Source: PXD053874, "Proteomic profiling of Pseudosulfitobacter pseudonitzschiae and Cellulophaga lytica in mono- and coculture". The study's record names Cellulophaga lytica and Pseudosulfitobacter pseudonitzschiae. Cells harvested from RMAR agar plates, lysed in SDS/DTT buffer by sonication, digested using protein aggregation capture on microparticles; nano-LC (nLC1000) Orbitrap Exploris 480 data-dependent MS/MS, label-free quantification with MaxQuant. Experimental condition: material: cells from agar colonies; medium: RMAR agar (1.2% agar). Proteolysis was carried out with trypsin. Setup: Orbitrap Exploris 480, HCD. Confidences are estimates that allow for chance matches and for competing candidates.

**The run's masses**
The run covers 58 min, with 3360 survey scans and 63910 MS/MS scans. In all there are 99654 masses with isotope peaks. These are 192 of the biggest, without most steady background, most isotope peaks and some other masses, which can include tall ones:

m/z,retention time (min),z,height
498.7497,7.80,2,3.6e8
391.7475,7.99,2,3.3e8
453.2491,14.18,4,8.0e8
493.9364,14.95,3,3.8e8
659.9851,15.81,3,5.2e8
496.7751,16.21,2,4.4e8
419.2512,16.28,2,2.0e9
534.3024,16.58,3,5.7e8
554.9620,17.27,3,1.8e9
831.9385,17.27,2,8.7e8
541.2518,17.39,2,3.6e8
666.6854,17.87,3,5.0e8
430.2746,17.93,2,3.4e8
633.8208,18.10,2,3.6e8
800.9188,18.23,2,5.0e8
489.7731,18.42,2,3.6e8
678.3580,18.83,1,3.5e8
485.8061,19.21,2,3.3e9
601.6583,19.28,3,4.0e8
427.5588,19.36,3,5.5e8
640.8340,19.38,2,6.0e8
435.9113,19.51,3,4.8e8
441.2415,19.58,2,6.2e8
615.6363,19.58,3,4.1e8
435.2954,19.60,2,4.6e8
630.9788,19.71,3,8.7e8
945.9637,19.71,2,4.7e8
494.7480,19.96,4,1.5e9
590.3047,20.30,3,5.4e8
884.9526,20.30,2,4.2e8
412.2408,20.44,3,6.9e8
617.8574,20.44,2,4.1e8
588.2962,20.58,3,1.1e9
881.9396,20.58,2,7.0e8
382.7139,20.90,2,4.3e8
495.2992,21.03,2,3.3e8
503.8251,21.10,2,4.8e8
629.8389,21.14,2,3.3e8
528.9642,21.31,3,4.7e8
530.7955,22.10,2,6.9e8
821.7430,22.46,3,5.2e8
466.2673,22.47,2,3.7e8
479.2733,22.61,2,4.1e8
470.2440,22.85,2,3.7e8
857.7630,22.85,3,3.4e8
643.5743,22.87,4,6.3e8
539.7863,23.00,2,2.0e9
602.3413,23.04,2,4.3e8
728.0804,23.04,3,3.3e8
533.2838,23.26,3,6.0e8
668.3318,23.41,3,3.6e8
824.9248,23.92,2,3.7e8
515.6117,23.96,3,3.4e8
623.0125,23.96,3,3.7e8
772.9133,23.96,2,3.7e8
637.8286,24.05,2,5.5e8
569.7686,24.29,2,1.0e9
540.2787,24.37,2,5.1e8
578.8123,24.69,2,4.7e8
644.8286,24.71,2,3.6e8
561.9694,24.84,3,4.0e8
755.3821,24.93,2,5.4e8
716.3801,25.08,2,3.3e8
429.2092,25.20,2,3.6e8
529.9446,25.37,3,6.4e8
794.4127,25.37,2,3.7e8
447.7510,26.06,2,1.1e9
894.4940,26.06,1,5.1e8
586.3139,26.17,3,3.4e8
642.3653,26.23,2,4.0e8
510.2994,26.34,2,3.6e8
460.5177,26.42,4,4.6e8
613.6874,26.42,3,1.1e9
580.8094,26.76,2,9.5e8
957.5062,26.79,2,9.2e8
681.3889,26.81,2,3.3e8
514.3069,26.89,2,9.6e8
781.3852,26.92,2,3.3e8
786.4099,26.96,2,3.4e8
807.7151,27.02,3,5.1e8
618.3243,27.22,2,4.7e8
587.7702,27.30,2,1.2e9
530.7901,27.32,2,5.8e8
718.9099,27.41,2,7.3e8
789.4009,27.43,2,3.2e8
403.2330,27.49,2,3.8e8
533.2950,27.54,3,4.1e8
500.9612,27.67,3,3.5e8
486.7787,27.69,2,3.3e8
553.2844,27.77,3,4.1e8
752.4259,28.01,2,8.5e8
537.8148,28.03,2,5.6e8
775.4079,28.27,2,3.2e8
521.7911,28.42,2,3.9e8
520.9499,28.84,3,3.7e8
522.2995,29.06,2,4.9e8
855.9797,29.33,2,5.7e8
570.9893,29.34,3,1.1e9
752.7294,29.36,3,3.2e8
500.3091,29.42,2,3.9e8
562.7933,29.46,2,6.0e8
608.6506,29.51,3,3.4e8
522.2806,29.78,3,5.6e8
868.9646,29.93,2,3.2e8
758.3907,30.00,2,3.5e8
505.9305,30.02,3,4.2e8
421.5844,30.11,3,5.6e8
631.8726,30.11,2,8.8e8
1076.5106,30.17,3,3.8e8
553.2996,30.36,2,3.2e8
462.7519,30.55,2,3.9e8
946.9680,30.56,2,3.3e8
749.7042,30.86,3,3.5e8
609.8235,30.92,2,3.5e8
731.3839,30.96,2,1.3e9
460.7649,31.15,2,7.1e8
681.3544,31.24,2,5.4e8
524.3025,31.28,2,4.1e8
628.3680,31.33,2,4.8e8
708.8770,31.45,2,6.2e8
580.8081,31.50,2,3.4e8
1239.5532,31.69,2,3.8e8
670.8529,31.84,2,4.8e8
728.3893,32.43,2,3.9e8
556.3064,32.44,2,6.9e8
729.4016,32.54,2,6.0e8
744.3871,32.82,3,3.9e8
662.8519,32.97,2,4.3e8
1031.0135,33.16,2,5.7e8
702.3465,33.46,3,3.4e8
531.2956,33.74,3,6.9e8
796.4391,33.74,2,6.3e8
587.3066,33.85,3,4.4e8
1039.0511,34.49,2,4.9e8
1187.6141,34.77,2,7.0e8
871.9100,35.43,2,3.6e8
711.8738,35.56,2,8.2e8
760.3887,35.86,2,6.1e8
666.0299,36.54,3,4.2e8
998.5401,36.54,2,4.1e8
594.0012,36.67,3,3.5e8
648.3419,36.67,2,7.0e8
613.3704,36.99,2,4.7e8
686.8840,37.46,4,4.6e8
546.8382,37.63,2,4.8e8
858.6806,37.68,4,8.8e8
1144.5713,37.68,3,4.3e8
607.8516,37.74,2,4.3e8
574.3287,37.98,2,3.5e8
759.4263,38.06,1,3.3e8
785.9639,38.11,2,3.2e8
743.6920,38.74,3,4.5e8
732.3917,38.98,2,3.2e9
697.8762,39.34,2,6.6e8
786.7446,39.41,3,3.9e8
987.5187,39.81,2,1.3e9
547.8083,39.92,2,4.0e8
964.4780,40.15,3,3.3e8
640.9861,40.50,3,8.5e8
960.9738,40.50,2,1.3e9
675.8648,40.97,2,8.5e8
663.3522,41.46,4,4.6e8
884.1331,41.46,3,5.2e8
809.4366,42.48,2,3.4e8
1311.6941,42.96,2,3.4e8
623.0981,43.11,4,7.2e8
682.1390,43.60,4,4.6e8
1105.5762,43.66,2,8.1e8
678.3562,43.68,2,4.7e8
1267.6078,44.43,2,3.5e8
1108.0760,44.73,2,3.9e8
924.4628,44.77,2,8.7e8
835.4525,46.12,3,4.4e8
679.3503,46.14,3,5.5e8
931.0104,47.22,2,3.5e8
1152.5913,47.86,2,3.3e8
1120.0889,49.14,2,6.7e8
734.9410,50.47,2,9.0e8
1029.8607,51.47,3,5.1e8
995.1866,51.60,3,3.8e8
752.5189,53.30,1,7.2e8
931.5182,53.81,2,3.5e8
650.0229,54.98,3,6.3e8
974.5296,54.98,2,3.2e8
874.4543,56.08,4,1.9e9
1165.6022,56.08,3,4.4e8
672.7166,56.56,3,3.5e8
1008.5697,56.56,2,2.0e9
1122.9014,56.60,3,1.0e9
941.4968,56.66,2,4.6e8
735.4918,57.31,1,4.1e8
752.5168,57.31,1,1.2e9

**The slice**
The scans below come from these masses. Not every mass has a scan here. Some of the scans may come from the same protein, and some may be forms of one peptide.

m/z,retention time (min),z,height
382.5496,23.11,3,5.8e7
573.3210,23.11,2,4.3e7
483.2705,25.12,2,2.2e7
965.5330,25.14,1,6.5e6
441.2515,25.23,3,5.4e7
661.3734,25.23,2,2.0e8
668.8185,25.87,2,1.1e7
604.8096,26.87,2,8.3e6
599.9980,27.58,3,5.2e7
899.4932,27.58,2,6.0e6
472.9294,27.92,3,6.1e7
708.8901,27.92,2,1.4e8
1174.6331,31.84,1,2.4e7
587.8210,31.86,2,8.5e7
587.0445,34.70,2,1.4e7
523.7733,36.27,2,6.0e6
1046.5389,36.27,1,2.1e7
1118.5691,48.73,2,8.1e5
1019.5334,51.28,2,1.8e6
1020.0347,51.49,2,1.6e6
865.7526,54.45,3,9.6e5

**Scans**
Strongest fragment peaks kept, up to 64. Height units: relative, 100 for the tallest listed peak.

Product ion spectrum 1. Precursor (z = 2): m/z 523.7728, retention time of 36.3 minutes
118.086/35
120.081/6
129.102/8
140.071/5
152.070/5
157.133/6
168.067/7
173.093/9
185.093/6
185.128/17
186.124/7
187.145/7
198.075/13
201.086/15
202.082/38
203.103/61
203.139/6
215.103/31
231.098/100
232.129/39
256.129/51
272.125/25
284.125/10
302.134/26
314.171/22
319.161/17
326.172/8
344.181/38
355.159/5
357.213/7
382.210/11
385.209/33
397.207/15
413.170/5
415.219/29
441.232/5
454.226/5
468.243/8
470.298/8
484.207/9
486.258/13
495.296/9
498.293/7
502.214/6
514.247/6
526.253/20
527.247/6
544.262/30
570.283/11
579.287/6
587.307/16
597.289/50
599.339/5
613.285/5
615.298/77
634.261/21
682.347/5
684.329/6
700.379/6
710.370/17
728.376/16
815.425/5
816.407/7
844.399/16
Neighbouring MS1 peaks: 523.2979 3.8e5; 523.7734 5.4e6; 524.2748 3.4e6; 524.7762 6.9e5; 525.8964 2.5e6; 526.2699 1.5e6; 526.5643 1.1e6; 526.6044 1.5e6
Likeliest peptide: TELAEALSNV [secure, 99%]
Peak annotations: y1 +V = 118.086, y2 +N = 232.129, y3 +S = 319.161, b2 +TE = 231.098, b3 +L = 344.181, b4 +A = 415.219, b5 +E = 544.262, b6 +A = 615.298, b7 +L = 728.376, y2-NH3 = 215.103, y3-NH3 = 302.134, y5-NH3 = 486.258, b3-H2O = 326.172, b4-H2O = 397.207, b5-H2O = 526.253, b6-H2O = 597.289, b7-H2O = 710.370, a2 = 203.103, a6 = 587.307, int. LA-CO = 157.133, int. AE-CO = 173.093, int. LA = 185.128, int. AE = 201.086, int. SN = 202.082, int. AEA = 272.125, int. ELA = 314.171, int. LAEA = 385.209

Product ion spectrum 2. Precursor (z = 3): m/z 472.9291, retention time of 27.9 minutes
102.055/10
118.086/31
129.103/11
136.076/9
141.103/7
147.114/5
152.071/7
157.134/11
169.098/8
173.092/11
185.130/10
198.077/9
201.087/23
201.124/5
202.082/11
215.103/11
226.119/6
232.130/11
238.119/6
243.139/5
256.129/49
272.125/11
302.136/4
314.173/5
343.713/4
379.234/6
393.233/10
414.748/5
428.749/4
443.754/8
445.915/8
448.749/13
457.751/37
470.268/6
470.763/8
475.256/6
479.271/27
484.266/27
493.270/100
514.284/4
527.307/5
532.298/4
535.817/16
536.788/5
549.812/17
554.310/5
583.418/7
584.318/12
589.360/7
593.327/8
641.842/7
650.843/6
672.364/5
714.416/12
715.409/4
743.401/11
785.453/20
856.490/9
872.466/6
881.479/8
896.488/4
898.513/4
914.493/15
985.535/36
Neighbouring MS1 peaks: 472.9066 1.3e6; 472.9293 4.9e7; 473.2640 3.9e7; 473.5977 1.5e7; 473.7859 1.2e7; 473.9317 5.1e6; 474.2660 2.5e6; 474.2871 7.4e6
Relative to scan 1, the neutral mass is about 370.23 Da heavier. The peaks in common include scan 1's y1 and y2. Moved by the same mass: that scan's b3 to 714.416 (b6 here), b4 to 785.453 (b7 here), b5 to 914.493 (b8 here), b6 to 985.535 (b9 here).
Likeliest peptide: NKKTELAEALSNV [secure, 99%]
Peak annotations: y1 +V = 118.086, y2 +N = 232.130, b6 = 714.416, b7 +A = 785.453, b7^2 = 393.233, b8 +E = 914.493, b8^2 = 457.751, b9 +A = 985.535, b9^2 = 493.270, b10^2 +L = 549.812, b11^2 +S = 593.327, y2-NH3 = 215.103, y3-NH3 = 302.136, b2-NH3 = 226.119, b8-H2O = 896.488, b8-H2O^2 = 448.749, b9-H2O^2 = 484.266, b11-H2O^2 = 584.318, b12-NH3^2 = 641.842, int. LA-CO = 157.134, int. AE-CO = 173.092, int. LA = 185.130, int. AE = 201.087, int. LS = 201.124, int. SN = 202.082, int. AEA = 272.125, int. ELA = 314.173, imm(E) = 102.055

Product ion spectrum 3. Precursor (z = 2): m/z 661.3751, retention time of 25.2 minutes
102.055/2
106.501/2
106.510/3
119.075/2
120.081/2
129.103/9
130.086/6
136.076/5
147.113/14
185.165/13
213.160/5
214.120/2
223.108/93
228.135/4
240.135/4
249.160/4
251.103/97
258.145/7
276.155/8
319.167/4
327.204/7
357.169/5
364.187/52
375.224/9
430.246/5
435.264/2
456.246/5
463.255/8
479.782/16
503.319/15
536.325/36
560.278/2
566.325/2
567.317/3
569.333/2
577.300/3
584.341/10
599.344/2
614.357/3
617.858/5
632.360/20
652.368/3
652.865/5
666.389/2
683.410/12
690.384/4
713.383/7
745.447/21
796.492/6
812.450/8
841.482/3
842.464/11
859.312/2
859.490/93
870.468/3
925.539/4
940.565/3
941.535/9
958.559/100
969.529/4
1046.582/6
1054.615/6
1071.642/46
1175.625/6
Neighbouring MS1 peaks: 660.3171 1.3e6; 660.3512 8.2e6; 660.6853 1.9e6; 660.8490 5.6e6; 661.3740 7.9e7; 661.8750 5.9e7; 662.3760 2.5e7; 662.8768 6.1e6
Likeliest peptide: SYIVNLEKVEK [secure, 99%]
Peak annotations: y1 +K = 147.113, y2 +E = 276.155, y3 +V = 375.224, y4 +K = 503.319, y5 +E = 632.360, y6 +L = 745.447, y7 +N = 859.490, y7^2 = 430.246, y8 +V = 958.559, y8^2 = 479.782, y9 +I = 1071.642, y9^2 = 536.325, y10^2 +Y = 617.858, b2 +SY = 251.103, b3 +I = 364.187, b4 +V = 463.255, b5 +N = 577.300, b6 +L = 690.384, b9 +EKV = 1046.582, b10 +E = 1175.625, y1-H2O = 129.103, y1-NH3 = 130.086, y2-H2O = 258.145, y5-H2O = 614.357, y7-H2O = 841.482, y7-NH3 = 842.464, y8-NH3 = 941.535, y9-NH3 = 1054.615, b5-NH3 = 560.278, a2 = 223.108, a4 = 435.264, prec-H2O^2 = 652.368, prec-NH3^2 = 652.865, int. IV-CO = 185.165, int. IV = 213.160, int. VN = 214.120, int. NL = 228.135, int. IVN = 327.204, int. VNLE = 456.246, imm(E) = 102.055, imm(Y) = 136.076

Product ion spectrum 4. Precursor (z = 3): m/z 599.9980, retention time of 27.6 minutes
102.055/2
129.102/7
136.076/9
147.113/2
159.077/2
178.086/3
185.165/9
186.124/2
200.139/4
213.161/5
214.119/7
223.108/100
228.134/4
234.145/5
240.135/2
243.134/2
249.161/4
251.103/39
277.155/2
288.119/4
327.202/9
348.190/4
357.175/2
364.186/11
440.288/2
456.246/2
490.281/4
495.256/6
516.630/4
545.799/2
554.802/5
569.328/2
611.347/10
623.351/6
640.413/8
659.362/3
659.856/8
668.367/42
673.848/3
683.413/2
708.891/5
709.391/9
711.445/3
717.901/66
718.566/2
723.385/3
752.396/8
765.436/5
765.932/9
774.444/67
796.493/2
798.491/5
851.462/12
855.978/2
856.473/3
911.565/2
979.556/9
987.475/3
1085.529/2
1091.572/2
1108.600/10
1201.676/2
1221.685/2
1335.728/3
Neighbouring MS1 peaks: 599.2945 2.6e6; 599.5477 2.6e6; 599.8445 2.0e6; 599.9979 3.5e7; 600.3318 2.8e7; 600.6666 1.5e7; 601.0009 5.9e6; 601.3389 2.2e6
Compared with scan 3, the neutral mass is about 476.24 Da heavier. The peaks in common include scan 3's b2, b3 and y1. Moved by the same mass: that scan's y2 to 752.396 (y6 here), y3 to 851.462 (y7 here), y4 to 979.556 (y8 here), y5 to 1108.600 (y9 here), y6 to 1221.685 (y10 here).
Likeliest peptide: SYIVNLEKVEKFNSK [secure, 99%]
Peak annotations: y1 +K = 147.113, y2 +S = 234.145, y3 +N = 348.190, y4 +F = 495.256, y5 +K = 623.351, y6 +E = 752.396, y7 +V = 851.462, y8 +K = 979.556, y8^2 = 490.281, y9 +E = 1108.600, y9^2 = 554.802, y10 +L = 1221.685, y10^2 = 611.347, y11 +N = 1335.728, y11^2 = 668.367, y12^2 +V = 717.901, y13^2 +I = 774.444, y13^3 = 516.630, y14^2 +Y = 855.978, b2 +SY = 251.103, b3 +I = 364.186, y1-H2O = 129.102, y9-NH3 = 1091.572, y9-H2O^2 = 545.799, y11-H2O^2 = 659.362, y11-NH3^2 = 659.856, y12-H2O^2 = 708.891, y12-NH3^2 = 709.391, y13-H2O^2 = 765.436, y13-NH3^2 = 765.932, a2 = 223.108, int. IV-CO = 185.165, int. VN-CO = 186.124, int. NL-CO = 200.139, int. IV = 213.161, int. VN = 214.119, int. NL = 228.134, int. LE = 243.134, int. YI-CO = 249.161, int. YI = 277.155, int. IVN = 327.202, int. NLE = 357.175, int. IVNL = 440.288, int. VNLE = 456.246, imm(E) = 102.055, imm(Y) = 136.076, y14^2 M+1 = 856.473

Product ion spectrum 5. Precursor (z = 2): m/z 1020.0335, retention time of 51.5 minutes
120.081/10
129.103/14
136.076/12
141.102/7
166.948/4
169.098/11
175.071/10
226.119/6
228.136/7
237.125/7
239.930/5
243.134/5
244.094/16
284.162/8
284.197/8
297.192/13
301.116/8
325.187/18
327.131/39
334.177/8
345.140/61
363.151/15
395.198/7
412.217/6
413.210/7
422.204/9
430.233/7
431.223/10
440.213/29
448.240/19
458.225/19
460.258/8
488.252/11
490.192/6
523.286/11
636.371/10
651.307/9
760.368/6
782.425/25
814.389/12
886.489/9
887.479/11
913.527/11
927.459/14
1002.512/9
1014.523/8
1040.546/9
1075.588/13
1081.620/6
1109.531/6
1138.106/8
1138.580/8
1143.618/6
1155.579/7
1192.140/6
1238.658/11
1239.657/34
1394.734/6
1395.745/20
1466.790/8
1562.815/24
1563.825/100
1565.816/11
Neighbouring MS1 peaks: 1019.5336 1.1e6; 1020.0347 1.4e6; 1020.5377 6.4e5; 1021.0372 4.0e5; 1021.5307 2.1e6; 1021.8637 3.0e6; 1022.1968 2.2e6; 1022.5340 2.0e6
Likeliest peptide: SSSTLPAGVYYYIINYVK at M+1 [probable, 90%]
Peak annotations: y4 = 523.286, y5 +I = 636.371, y8 +YYI = 1075.588, y9 +Y = 1238.658, y11 +GV = 1394.734, y13 +PA = 1562.815, b2 +SS = 175.071, b4 +ST = 363.151, y1-H2O = 129.103, b3-H2O = 244.094, b4-H2O = 345.140, b5-H2O = 458.225, int. PAG = 226.119, int. AGV = 228.136, int. PAGV = 325.187, int. PAGVY = 488.252, imm(Y) = 136.076, y9 M+1 = 1239.657, y11 M+1 = 1395.745, y13 M+1 = 1563.825

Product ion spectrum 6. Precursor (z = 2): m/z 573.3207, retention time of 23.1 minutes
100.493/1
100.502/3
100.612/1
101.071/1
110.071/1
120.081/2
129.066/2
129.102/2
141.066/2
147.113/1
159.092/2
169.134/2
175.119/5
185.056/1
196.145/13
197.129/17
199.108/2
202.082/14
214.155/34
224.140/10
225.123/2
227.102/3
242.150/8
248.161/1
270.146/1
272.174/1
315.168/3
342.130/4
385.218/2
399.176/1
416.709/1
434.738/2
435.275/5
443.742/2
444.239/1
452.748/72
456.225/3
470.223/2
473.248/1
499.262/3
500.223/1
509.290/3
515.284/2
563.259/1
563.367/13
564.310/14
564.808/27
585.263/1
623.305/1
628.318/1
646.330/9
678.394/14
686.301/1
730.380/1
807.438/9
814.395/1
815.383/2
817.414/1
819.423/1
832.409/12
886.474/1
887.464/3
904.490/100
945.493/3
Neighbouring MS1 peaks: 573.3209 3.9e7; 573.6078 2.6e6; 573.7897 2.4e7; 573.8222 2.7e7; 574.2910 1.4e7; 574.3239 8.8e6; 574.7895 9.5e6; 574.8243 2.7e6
Likeliest peptide: QLPEDKFLR [secure, 99%]
Peak annotations: y1 +R = 175.119, y3 +FL = 435.275, y4 +K = 563.367, y5 +D = 678.394, y6 +E = 807.438, y7 +P = 904.490, y7^2 = 452.748, y8^2 +L = 509.290, b2 +QL = 242.150, y7-H2O = 886.474, y7-NH3 = 887.464, y7-H2O^2 = 443.742, y7-NH3^2 = 444.239, b2-H2O = 224.140, b2-NH3 = 225.123, a1 = 101.071, a2 = 214.155, prec-H2O^2 = 564.310, prec-NH3^2 = 564.808, int. PE-CO = 199.108, int. PE = 227.102, int. PED = 342.130, int. PEDK = 470.223, int. PEDKFL = 730.380, imm(F) = 120.081
Probable co-eluting peptide: SNLWFNHTK, 2+, precursor 573.79. Ions: y1 = 147.113, b2 = 202.082, y2 = 248.161, b3 = 315.168, y3 = 385.218, y4 = 499.262, y5 = 646.330, y6 = 832.409, y7 = 945.493

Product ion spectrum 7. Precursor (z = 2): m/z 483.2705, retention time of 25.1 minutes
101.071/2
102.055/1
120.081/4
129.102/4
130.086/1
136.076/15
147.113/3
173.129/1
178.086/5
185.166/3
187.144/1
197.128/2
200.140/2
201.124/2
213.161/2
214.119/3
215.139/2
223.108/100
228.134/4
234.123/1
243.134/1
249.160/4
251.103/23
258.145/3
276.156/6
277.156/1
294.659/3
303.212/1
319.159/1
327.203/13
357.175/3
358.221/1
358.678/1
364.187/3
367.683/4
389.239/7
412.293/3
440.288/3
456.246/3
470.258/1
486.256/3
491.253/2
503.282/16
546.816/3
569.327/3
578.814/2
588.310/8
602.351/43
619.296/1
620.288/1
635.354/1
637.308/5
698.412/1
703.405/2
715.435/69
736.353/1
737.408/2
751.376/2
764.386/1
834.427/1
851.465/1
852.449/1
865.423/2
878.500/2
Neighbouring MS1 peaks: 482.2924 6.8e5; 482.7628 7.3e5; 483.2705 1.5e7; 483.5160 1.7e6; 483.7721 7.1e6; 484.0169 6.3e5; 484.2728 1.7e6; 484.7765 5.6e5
Relative to scan 3, the neutral mass is about 356.21 Da lighter. Recurring here: scan 3's b2, b3, y1 and y2. Shifted by that mass, divided by the ion's charge: that scan's y6 to 389.239 (y3 here), y7 to 503.282 (y4 here), y8 to 602.351 (y5 here), y9 to 715.435 (y6 here), y9^2 to 358.221 (y6^2 here).
Likeliest peptide: SYIVNLEK [secure, 99%]
Peak annotations: y1 +K = 147.113, y2 +E = 276.156, y3 +L = 389.239, y4 +N = 503.282, y5 +V = 602.351, y6 +I = 715.435, y6^2 = 358.221, y7 +Y = 878.500, b2 +SY = 251.103, b3 +I = 364.187, y1-H2O = 129.102, y1-NH3 = 130.086, y2-H2O = 258.145, y4-NH3 = 486.256, y6-NH3 = 698.412, a2 = 223.108, int. IV-CO = 185.166, int. NL-CO = 200.140, int. IV = 213.161, int. VN = 214.119, int. LE-CO = 215.139, int. NL = 228.134, int. LE = 243.134, int. YI-CO = 249.160, int. YI = 277.156, int. IVN = 327.203, int. NLE = 357.175, int. IVNL = 440.288, int. VNLE = 456.246, imm(E) = 102.055, imm(Y) = 136.076

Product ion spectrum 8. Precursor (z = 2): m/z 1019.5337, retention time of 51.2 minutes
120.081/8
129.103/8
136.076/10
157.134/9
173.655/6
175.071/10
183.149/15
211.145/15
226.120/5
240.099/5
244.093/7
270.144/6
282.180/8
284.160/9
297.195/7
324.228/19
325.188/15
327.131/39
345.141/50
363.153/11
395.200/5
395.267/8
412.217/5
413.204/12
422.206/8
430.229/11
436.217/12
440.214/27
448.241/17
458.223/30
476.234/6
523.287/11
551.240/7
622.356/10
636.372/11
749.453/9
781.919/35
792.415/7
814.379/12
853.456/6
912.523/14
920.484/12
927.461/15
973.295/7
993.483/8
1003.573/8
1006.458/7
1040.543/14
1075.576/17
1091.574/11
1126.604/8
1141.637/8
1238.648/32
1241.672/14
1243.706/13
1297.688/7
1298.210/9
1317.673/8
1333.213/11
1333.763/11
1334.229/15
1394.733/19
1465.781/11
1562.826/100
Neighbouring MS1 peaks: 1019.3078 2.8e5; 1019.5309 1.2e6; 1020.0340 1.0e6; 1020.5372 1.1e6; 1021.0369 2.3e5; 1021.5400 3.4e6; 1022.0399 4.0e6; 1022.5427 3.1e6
Likeliest peptide: SSSTLPAGVYYYIINYVK [secure, 99%]
Peak annotations: y4 = 523.287, y5 +I = 636.372, y6 +I = 749.453, y7 +Y = 912.523, y8 +Y = 1075.576, y9 +Y = 1238.648, y11 +GV = 1394.733, y12 +A = 1465.781, y13 +P = 1562.826, y13^2 = 781.919, b2 +SS = 175.071, b4 +ST = 363.153, b5 +L = 476.234, y1-H2O = 129.103, b3-H2O = 244.093, b4-H2O = 345.141, b5-H2O = 458.223, a5 = 448.241, int. LP-CO = 183.149, int. LP = 211.145, int. PAG = 226.120, int. PAGV = 325.188, imm(Y) = 136.076
Probable co-eluting peptide: AIPILLNEDTDLVALAQTGTGKTAAFGFPLIQKIDSSSR, 4+, precursor 1018.81. Ions: b3 = 282.180, b4 = 395.267, y4 = 436.217, y5 = 551.240, y8 = 920.484, y11 = 1243.706

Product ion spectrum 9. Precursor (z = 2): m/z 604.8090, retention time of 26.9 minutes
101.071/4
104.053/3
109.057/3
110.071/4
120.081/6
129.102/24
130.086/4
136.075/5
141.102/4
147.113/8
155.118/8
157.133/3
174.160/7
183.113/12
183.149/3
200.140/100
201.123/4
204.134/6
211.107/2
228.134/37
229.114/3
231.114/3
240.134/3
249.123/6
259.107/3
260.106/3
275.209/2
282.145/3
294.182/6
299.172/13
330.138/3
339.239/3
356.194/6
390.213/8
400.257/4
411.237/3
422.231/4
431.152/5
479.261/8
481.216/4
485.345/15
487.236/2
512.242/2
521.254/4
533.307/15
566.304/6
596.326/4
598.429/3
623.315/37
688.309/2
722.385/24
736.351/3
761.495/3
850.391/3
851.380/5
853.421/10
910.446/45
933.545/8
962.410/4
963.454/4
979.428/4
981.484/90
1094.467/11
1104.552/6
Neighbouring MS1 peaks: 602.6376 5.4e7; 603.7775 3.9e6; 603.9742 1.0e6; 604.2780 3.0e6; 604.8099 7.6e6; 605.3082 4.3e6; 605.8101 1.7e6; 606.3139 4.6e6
Likeliest peptide: NIAGMVGSGQFK [secure, 99%]
Peak annotations: y1 +K = 147.113, y2 +F = 294.182, y4 +GQ = 479.261, y6 +GS = 623.315, y7 +V = 722.385, y8 +M = 853.421, y9 +G = 910.446, y10 +A = 981.484, b2 +NI = 228.134, b3 +A = 299.172, b4 +G = 356.194, b5 +M = 487.236, y1-H2O = 129.102, y1-NH3 = 130.086, b2-NH3 = 211.107, b3-NH3 = 282.145, a2 = 200.140, int. AGM = 260.106, imm(Q) = 101.071, imm(M) = 104.053, imm(F) = 120.081

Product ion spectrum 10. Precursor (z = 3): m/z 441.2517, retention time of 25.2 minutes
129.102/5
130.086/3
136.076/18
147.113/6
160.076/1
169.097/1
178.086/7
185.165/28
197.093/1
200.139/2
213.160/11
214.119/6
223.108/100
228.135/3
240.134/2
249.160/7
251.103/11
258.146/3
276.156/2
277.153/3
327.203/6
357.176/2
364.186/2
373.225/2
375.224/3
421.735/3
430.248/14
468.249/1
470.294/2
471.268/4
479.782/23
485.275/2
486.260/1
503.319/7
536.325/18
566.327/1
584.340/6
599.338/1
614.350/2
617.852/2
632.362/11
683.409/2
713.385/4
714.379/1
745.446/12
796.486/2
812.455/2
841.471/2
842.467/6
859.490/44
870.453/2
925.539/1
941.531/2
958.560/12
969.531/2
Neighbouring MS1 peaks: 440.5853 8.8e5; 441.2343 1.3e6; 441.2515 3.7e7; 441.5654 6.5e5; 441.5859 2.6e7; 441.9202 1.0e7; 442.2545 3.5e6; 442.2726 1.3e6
Same neutral mass as scan 3, at another charge and at about the same time. Shared peaks include that scan's y5, y6, y7, y7^2, y8, y8^2, y9^2 and y10^2.
Likeliest peptide: SYIVNLEKVEK [secure, 99%]
Peak annotations: y1 +K = 147.113, y2 +E = 276.156, y3 +V = 375.224, y4 +K = 503.319, y5 +E = 632.362, y6 +L = 745.446, y6^2 = 373.225, y7 +N = 859.490, y7^2 = 430.248, y8 +V = 958.560, y8^2 = 479.782, y9^2 +I = 536.325, y10^2 +Y = 617.852, b2 +SY = 251.103, b3 +I = 364.186, y1-H2O = 129.102, y1-NH3 = 130.086, y2-H2O = 258.146, y5-H2O = 614.350, y7-H2O = 841.471, y7-NH3 = 842.467, y7-NH3^2 = 421.735, y8-NH3 = 941.531, y8-NH3^2 = 471.268, a2 = 223.108, int. IV-CO = 185.165, int. NL-CO = 200.139, int. IV = 213.160, int. VN = 214.119, int. NL = 228.135, int. YI-CO = 249.160, int. YI = 277.153, int. IVN = 327.203, int. NLE = 357.176, int. LEKV = 470.294, int. NLEK = 485.275, imm(Y) = 136.076

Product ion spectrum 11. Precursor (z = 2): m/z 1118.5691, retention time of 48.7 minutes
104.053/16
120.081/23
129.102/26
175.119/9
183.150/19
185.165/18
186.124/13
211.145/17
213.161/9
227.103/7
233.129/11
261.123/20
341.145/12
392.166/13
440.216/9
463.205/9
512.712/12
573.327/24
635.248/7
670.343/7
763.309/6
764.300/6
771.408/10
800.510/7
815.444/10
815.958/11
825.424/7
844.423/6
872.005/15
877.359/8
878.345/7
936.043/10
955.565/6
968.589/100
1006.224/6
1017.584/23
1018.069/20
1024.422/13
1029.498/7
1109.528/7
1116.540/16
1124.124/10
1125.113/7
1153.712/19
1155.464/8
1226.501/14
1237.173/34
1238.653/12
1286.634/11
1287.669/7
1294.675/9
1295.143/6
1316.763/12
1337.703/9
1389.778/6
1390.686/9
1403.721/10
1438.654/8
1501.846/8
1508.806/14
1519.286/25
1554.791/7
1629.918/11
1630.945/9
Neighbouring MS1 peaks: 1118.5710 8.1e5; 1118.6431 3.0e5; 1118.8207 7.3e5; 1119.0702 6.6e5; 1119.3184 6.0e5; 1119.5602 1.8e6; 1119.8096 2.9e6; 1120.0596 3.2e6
Likeliest peptide: not identified

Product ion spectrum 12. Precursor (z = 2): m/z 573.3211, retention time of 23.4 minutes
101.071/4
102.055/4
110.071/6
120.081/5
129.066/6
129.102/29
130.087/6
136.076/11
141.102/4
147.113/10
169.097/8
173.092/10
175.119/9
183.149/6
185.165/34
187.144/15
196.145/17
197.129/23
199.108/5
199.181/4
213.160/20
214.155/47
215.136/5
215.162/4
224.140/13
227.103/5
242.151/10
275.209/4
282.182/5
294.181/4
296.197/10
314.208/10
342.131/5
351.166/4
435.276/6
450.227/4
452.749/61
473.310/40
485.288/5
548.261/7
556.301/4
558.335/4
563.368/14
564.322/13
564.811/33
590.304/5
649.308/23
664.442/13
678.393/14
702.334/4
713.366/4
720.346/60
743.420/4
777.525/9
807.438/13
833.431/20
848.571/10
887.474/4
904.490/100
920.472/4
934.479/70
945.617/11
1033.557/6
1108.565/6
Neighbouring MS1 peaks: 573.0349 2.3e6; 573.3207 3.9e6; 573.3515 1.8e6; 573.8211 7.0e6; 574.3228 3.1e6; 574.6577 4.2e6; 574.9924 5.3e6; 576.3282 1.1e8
Same precursor as scan 6 and at about the same time. The peaks in common include that scan's b2, y1, y3, y4, y5, y6, y7 and y7^2.
Likeliest peptide: QLPEDKFLR [secure, 99%]
Peak annotations: y1 +R = 175.119, y3 +FL = 435.276, y4 +K = 563.368, y5 +D = 678.393, y6 +E = 807.438, y7 +P = 904.490, y7^2 = 452.749, b2 +QL = 242.151, y7-NH3 = 887.474, b2-H2O = 224.140, a1 = 101.071, a2 = 214.155, prec-NH3^2 = 564.811, int. PED = 342.131, imm(E) = 102.055, imm(F) = 120.081

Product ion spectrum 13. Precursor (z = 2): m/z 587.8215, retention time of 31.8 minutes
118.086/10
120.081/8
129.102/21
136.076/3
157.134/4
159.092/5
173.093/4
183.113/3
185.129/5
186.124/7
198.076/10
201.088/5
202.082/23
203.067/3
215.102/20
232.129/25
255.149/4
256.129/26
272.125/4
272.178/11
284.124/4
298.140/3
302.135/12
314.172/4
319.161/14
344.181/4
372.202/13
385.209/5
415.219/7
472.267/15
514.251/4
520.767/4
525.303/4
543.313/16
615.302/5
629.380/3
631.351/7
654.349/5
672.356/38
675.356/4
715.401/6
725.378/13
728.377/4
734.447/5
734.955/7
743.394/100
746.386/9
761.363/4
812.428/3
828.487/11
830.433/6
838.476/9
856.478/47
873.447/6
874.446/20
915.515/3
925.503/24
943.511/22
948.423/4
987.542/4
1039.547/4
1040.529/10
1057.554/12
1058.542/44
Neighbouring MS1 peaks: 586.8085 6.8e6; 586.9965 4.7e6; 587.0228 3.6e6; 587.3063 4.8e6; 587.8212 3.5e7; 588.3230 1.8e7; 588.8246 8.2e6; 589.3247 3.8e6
Compared with scan 1, the neutral mass is about 128.10 Da heavier. The peaks in common include that scan's y1, y2 and y3. Shifted by that mass: that scan's b4 to 543.313 (b5 here), b5 to 672.356 (b6 here), b6 to 743.394 (b7 here), b7 to 856.478 (b8 here).
Likeliest peptide: KTELAEALSNV [secure, 99%]
Peak annotations: y1 +V = 118.086, y2 +N = 232.129, y3 +S = 319.161, b5 = 543.313, b6 +E = 672.356, b7 +A = 743.394, b7^2 = 372.202, b8 +L = 856.478, b9 +S = 943.511, b10 +N = 1057.554, y2-NH3 = 215.102, y3-NH3 = 302.135, y4-NH3 = 415.219, y6-NH3 = 615.302, b5-H2O = 525.303, b6-H2O = 654.349, b7-H2O = 725.378, b9-H2O = 925.503, b10-H2O = 1039.547, b10-NH3 = 1040.529, b10-NH3^2 = 520.767, a7 = 715.401, a8 = 828.487, a9 = 915.515, int. LA-CO = 157.134, int. AE-CO = 173.093, int. LA = 185.129, int. AE = 201.088, int. SN = 202.082, int. AEA = 272.125, int. ELA = 314.172, int. TEL = 344.181, int. LAEA = 385.209

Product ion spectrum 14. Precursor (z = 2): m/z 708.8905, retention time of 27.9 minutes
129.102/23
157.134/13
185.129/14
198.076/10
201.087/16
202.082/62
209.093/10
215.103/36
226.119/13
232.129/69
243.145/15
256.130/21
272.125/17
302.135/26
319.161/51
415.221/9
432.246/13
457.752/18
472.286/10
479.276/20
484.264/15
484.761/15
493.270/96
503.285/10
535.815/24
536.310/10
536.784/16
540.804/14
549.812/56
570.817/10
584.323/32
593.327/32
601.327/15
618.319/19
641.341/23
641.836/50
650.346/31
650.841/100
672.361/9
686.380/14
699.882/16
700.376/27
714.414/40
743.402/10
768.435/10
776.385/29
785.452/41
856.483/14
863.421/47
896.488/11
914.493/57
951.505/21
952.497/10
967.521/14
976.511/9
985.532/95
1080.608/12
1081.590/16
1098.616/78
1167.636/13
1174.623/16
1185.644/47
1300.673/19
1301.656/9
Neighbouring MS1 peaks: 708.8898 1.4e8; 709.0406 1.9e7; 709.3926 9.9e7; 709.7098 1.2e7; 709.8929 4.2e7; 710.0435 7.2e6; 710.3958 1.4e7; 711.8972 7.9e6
Same neutral mass as scan 2, at another charge and at about the same time. The peaks in common include that scan's b7, b8, b8^2, b9, b9^2, b10^2, b11^2 and y2.
Likeliest peptide: NKKTELAEALSNV [secure, 99%]
Peak annotations: y2 +NV = 232.129, y3 +S = 319.161, y4 +L = 432.246, y5 +A = 503.285, y11 = 1174.623, b2 +NK = 243.145, b4 +KT = 472.286, b5 +E = 601.327, b6 +L = 714.414, b7 +A = 785.452, b8 +E = 914.493, b8^2 = 457.752, b9 +A = 985.532, b9^2 = 493.270, b10 +L = 1098.616, b10^2 = 549.812, b11 +S = 1185.644, b11^2 = 593.327, b12^2 +N = 650.346, y2-NH3 = 215.103, y3-NH3 = 302.135, y4-NH3 = 415.221, b2-NH3 = 226.119, b8-H2O = 896.488, b9-H2O = 967.521, b9-H2O^2 = 484.264, b9-NH3^2 = 484.761, b10-H2O = 1080.608, b10-NH3 = 1081.590, b10-H2O^2 = 540.804, b11-H2O = 1167.636, b11-H2O^2 = 584.323, b12-H2O^2 = 641.341, b12-NH3^2 = 641.836, prec-H2O^2 = 699.882, prec-NH3^2 = 700.376, int. LA-CO = 157.134, int. LA = 185.129, int. AE = 201.087, int. SN = 202.082, int. AEA = 272.125
Probable co-eluting peptide: NPAIYHVGVPTISGTGAEVSR, 3+, precursor 709.04. Ions: y6 = 618.319, y8 = 776.385, y9 = 863.421, b9 = 951.505, y10 = 976.511

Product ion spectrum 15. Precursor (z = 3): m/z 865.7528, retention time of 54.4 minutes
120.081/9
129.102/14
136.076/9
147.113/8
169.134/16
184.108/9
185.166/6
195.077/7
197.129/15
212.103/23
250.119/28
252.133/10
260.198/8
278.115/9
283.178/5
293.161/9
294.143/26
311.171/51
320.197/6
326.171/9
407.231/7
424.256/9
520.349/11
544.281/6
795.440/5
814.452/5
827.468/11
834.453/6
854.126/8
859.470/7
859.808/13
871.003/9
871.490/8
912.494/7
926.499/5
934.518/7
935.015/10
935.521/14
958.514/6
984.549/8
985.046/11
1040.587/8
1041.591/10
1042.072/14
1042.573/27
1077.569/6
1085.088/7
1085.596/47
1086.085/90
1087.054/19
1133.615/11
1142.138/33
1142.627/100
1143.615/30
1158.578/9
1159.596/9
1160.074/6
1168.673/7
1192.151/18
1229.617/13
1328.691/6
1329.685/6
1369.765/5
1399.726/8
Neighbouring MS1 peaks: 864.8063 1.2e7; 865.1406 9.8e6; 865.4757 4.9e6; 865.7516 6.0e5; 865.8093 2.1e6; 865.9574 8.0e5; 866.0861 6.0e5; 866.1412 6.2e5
Likeliest peptide: NYGGTNEAEFLAVAAEYFFEKPK [probable, 90%]
Peak annotations: y1 +K = 147.113, y6 = 795.440, y7 +Y = 958.514, y8^2 +E = 544.281, y9 +A = 1158.578, y10 +A = 1229.617, y11 +V = 1328.691, y12 +A = 1399.726, b2 +NY = 278.115, y1-H2O = 129.102, a2 = 250.119, imm(F) = 120.081, imm(Y) = 136.076, y11 M+1 = 1329.685

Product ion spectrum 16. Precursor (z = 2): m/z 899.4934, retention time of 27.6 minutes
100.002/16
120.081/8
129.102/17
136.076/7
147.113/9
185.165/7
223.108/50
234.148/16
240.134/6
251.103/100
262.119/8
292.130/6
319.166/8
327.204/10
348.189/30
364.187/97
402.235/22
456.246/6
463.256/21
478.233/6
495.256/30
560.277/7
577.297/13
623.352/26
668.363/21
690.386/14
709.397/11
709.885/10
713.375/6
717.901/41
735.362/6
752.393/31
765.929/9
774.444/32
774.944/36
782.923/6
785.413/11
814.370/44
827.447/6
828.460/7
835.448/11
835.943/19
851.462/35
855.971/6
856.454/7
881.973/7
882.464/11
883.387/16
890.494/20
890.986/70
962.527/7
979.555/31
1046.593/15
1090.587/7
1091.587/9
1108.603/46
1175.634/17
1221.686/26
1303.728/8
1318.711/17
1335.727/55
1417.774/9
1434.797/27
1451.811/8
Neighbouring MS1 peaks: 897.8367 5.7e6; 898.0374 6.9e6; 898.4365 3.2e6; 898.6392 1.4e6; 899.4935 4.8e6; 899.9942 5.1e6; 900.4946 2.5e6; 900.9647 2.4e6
Same neutral mass as scan 4, at another charge and at about the same time. Recurring here: that scan's y8, y9, y10, y11, y11^2, y12^2, y13^2 and y14^2.
Likeliest peptide: SYIVNLEKVEKFNSK [secure, 99%]
Peak annotations: y1 +K = 147.113, y2 +S = 234.148, y3 +N = 348.189, y4 +F = 495.256, y5 +K = 623.352, y6 +E = 752.393, y7 +V = 851.462, y8 +K = 979.555, y9 +E = 1108.603, y10 +L = 1221.686, y11 +N = 1335.727, y11^2 = 668.363, y12 +V = 1434.797, y12^2 = 717.901, y13^2 +I = 774.444, y14^2 +Y = 855.971, b2 +SY = 251.103, b3 +I = 364.187, b4 +V = 463.256, b5 +N = 577.297, b6 +L = 690.386, b9 +EKV = 1046.593, b10 +E = 1175.634, b11 +K = 1303.728, b13^2 +FN = 782.923, y1-H2O = 129.102, y4-NH3 = 478.233, y6-NH3 = 735.362, y8-NH3 = 962.527, y9-H2O = 1090.587, y11-NH3 = 1318.711, y12-NH3 = 1417.774, y13-NH3^2 = 765.929, b5-NH3 = 560.277, a2 = 223.108, prec-H2O^2 = 890.494, prec-NH3^2 = 890.986, int. FN = 262.119, int. IVN = 327.204, int. VNLE = 456.246, imm(F) = 120.081, imm(Y) = 136.076, y13^2 M+1 = 774.944, y9-H2O M+1 = 1091.587

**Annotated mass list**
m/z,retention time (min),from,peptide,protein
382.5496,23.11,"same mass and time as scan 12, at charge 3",QLPEDKFLR,"Two component transcriptional regulator, LytTR family (F0RHN8)"
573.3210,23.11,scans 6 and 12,QLPEDKFLR,"Two component transcriptional regulator, LytTR family (F0RHN8)"
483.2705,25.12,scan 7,SYIVNLEK,"Two component transcriptional regulator, LytTR family (F0RHN8)"
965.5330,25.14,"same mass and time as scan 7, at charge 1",SYIVNLEK,"Two component transcriptional regulator, LytTR family (F0RHN8)"
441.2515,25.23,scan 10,SYIVNLEKVEK,"Two component transcriptional regulator, LytTR family (F0RHN8)"
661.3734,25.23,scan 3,SYIVNLEKVEK,"Two component transcriptional regulator, LytTR family (F0RHN8)"
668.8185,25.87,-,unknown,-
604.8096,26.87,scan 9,NIAGMVGSGQFK,Peptidase (F0RBU3)
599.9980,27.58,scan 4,SYIVNLEKVEKFNSK,"Two component transcriptional regulator, LytTR family (F0RHN8)"
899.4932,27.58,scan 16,SYIVNLEKVEKFNSK,"Two component transcriptional regulator, LytTR family (F0RHN8)"
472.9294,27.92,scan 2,NKKTELAEALSNV,"Two component transcriptional regulator, LytTR family (F0RHN8)"
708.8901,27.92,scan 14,NKKTELAEALSNV,"Two component transcriptional regulator, LytTR family (F0RHN8)"
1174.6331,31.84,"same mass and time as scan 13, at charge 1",KTELAEALSNV,"Two component transcriptional regulator, LytTR family (F0RHN8)"
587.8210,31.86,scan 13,KTELAEALSNV,"Two component transcriptional regulator, LytTR family (F0RHN8)"
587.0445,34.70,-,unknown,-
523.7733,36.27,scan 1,TELAEALSNV,"Two component transcriptional regulator, LytTR family (F0RHN8)"
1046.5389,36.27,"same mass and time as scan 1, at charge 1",TELAEALSNV,"Two component transcriptional regulator, LytTR family (F0RHN8)"
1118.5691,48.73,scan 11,unknown,-
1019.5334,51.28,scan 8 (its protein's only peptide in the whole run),SSSTLPAGVYYYIINYVK,Cadherin (F0RHI7) (rests on one peptide)
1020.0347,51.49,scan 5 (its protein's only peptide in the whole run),SSSTLPAGVYYYIINYVK at M+1,Cadherin (F0RHI7) (rests on one peptide)
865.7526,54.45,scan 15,NYGGTNEAEFLAVAAEYFFEKPK,Peptidase (F0RBU3)

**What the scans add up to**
- Scans 1, 2, 3, 4, 6, 7, 10, 12, 13, 14 and 16: 7 peptides of Two component transcriptional regulator, LytTR family (Celly_0312, F0RHN8). These scans cover residues 178-186, 190-204 and 218-230 of its 230 residues.
- Scans 9 and 15: 2 peptides of Peptidase (Celly_0727, F0RBU3). These scans cover residues 126-137 and 212-234 of its 255 residues.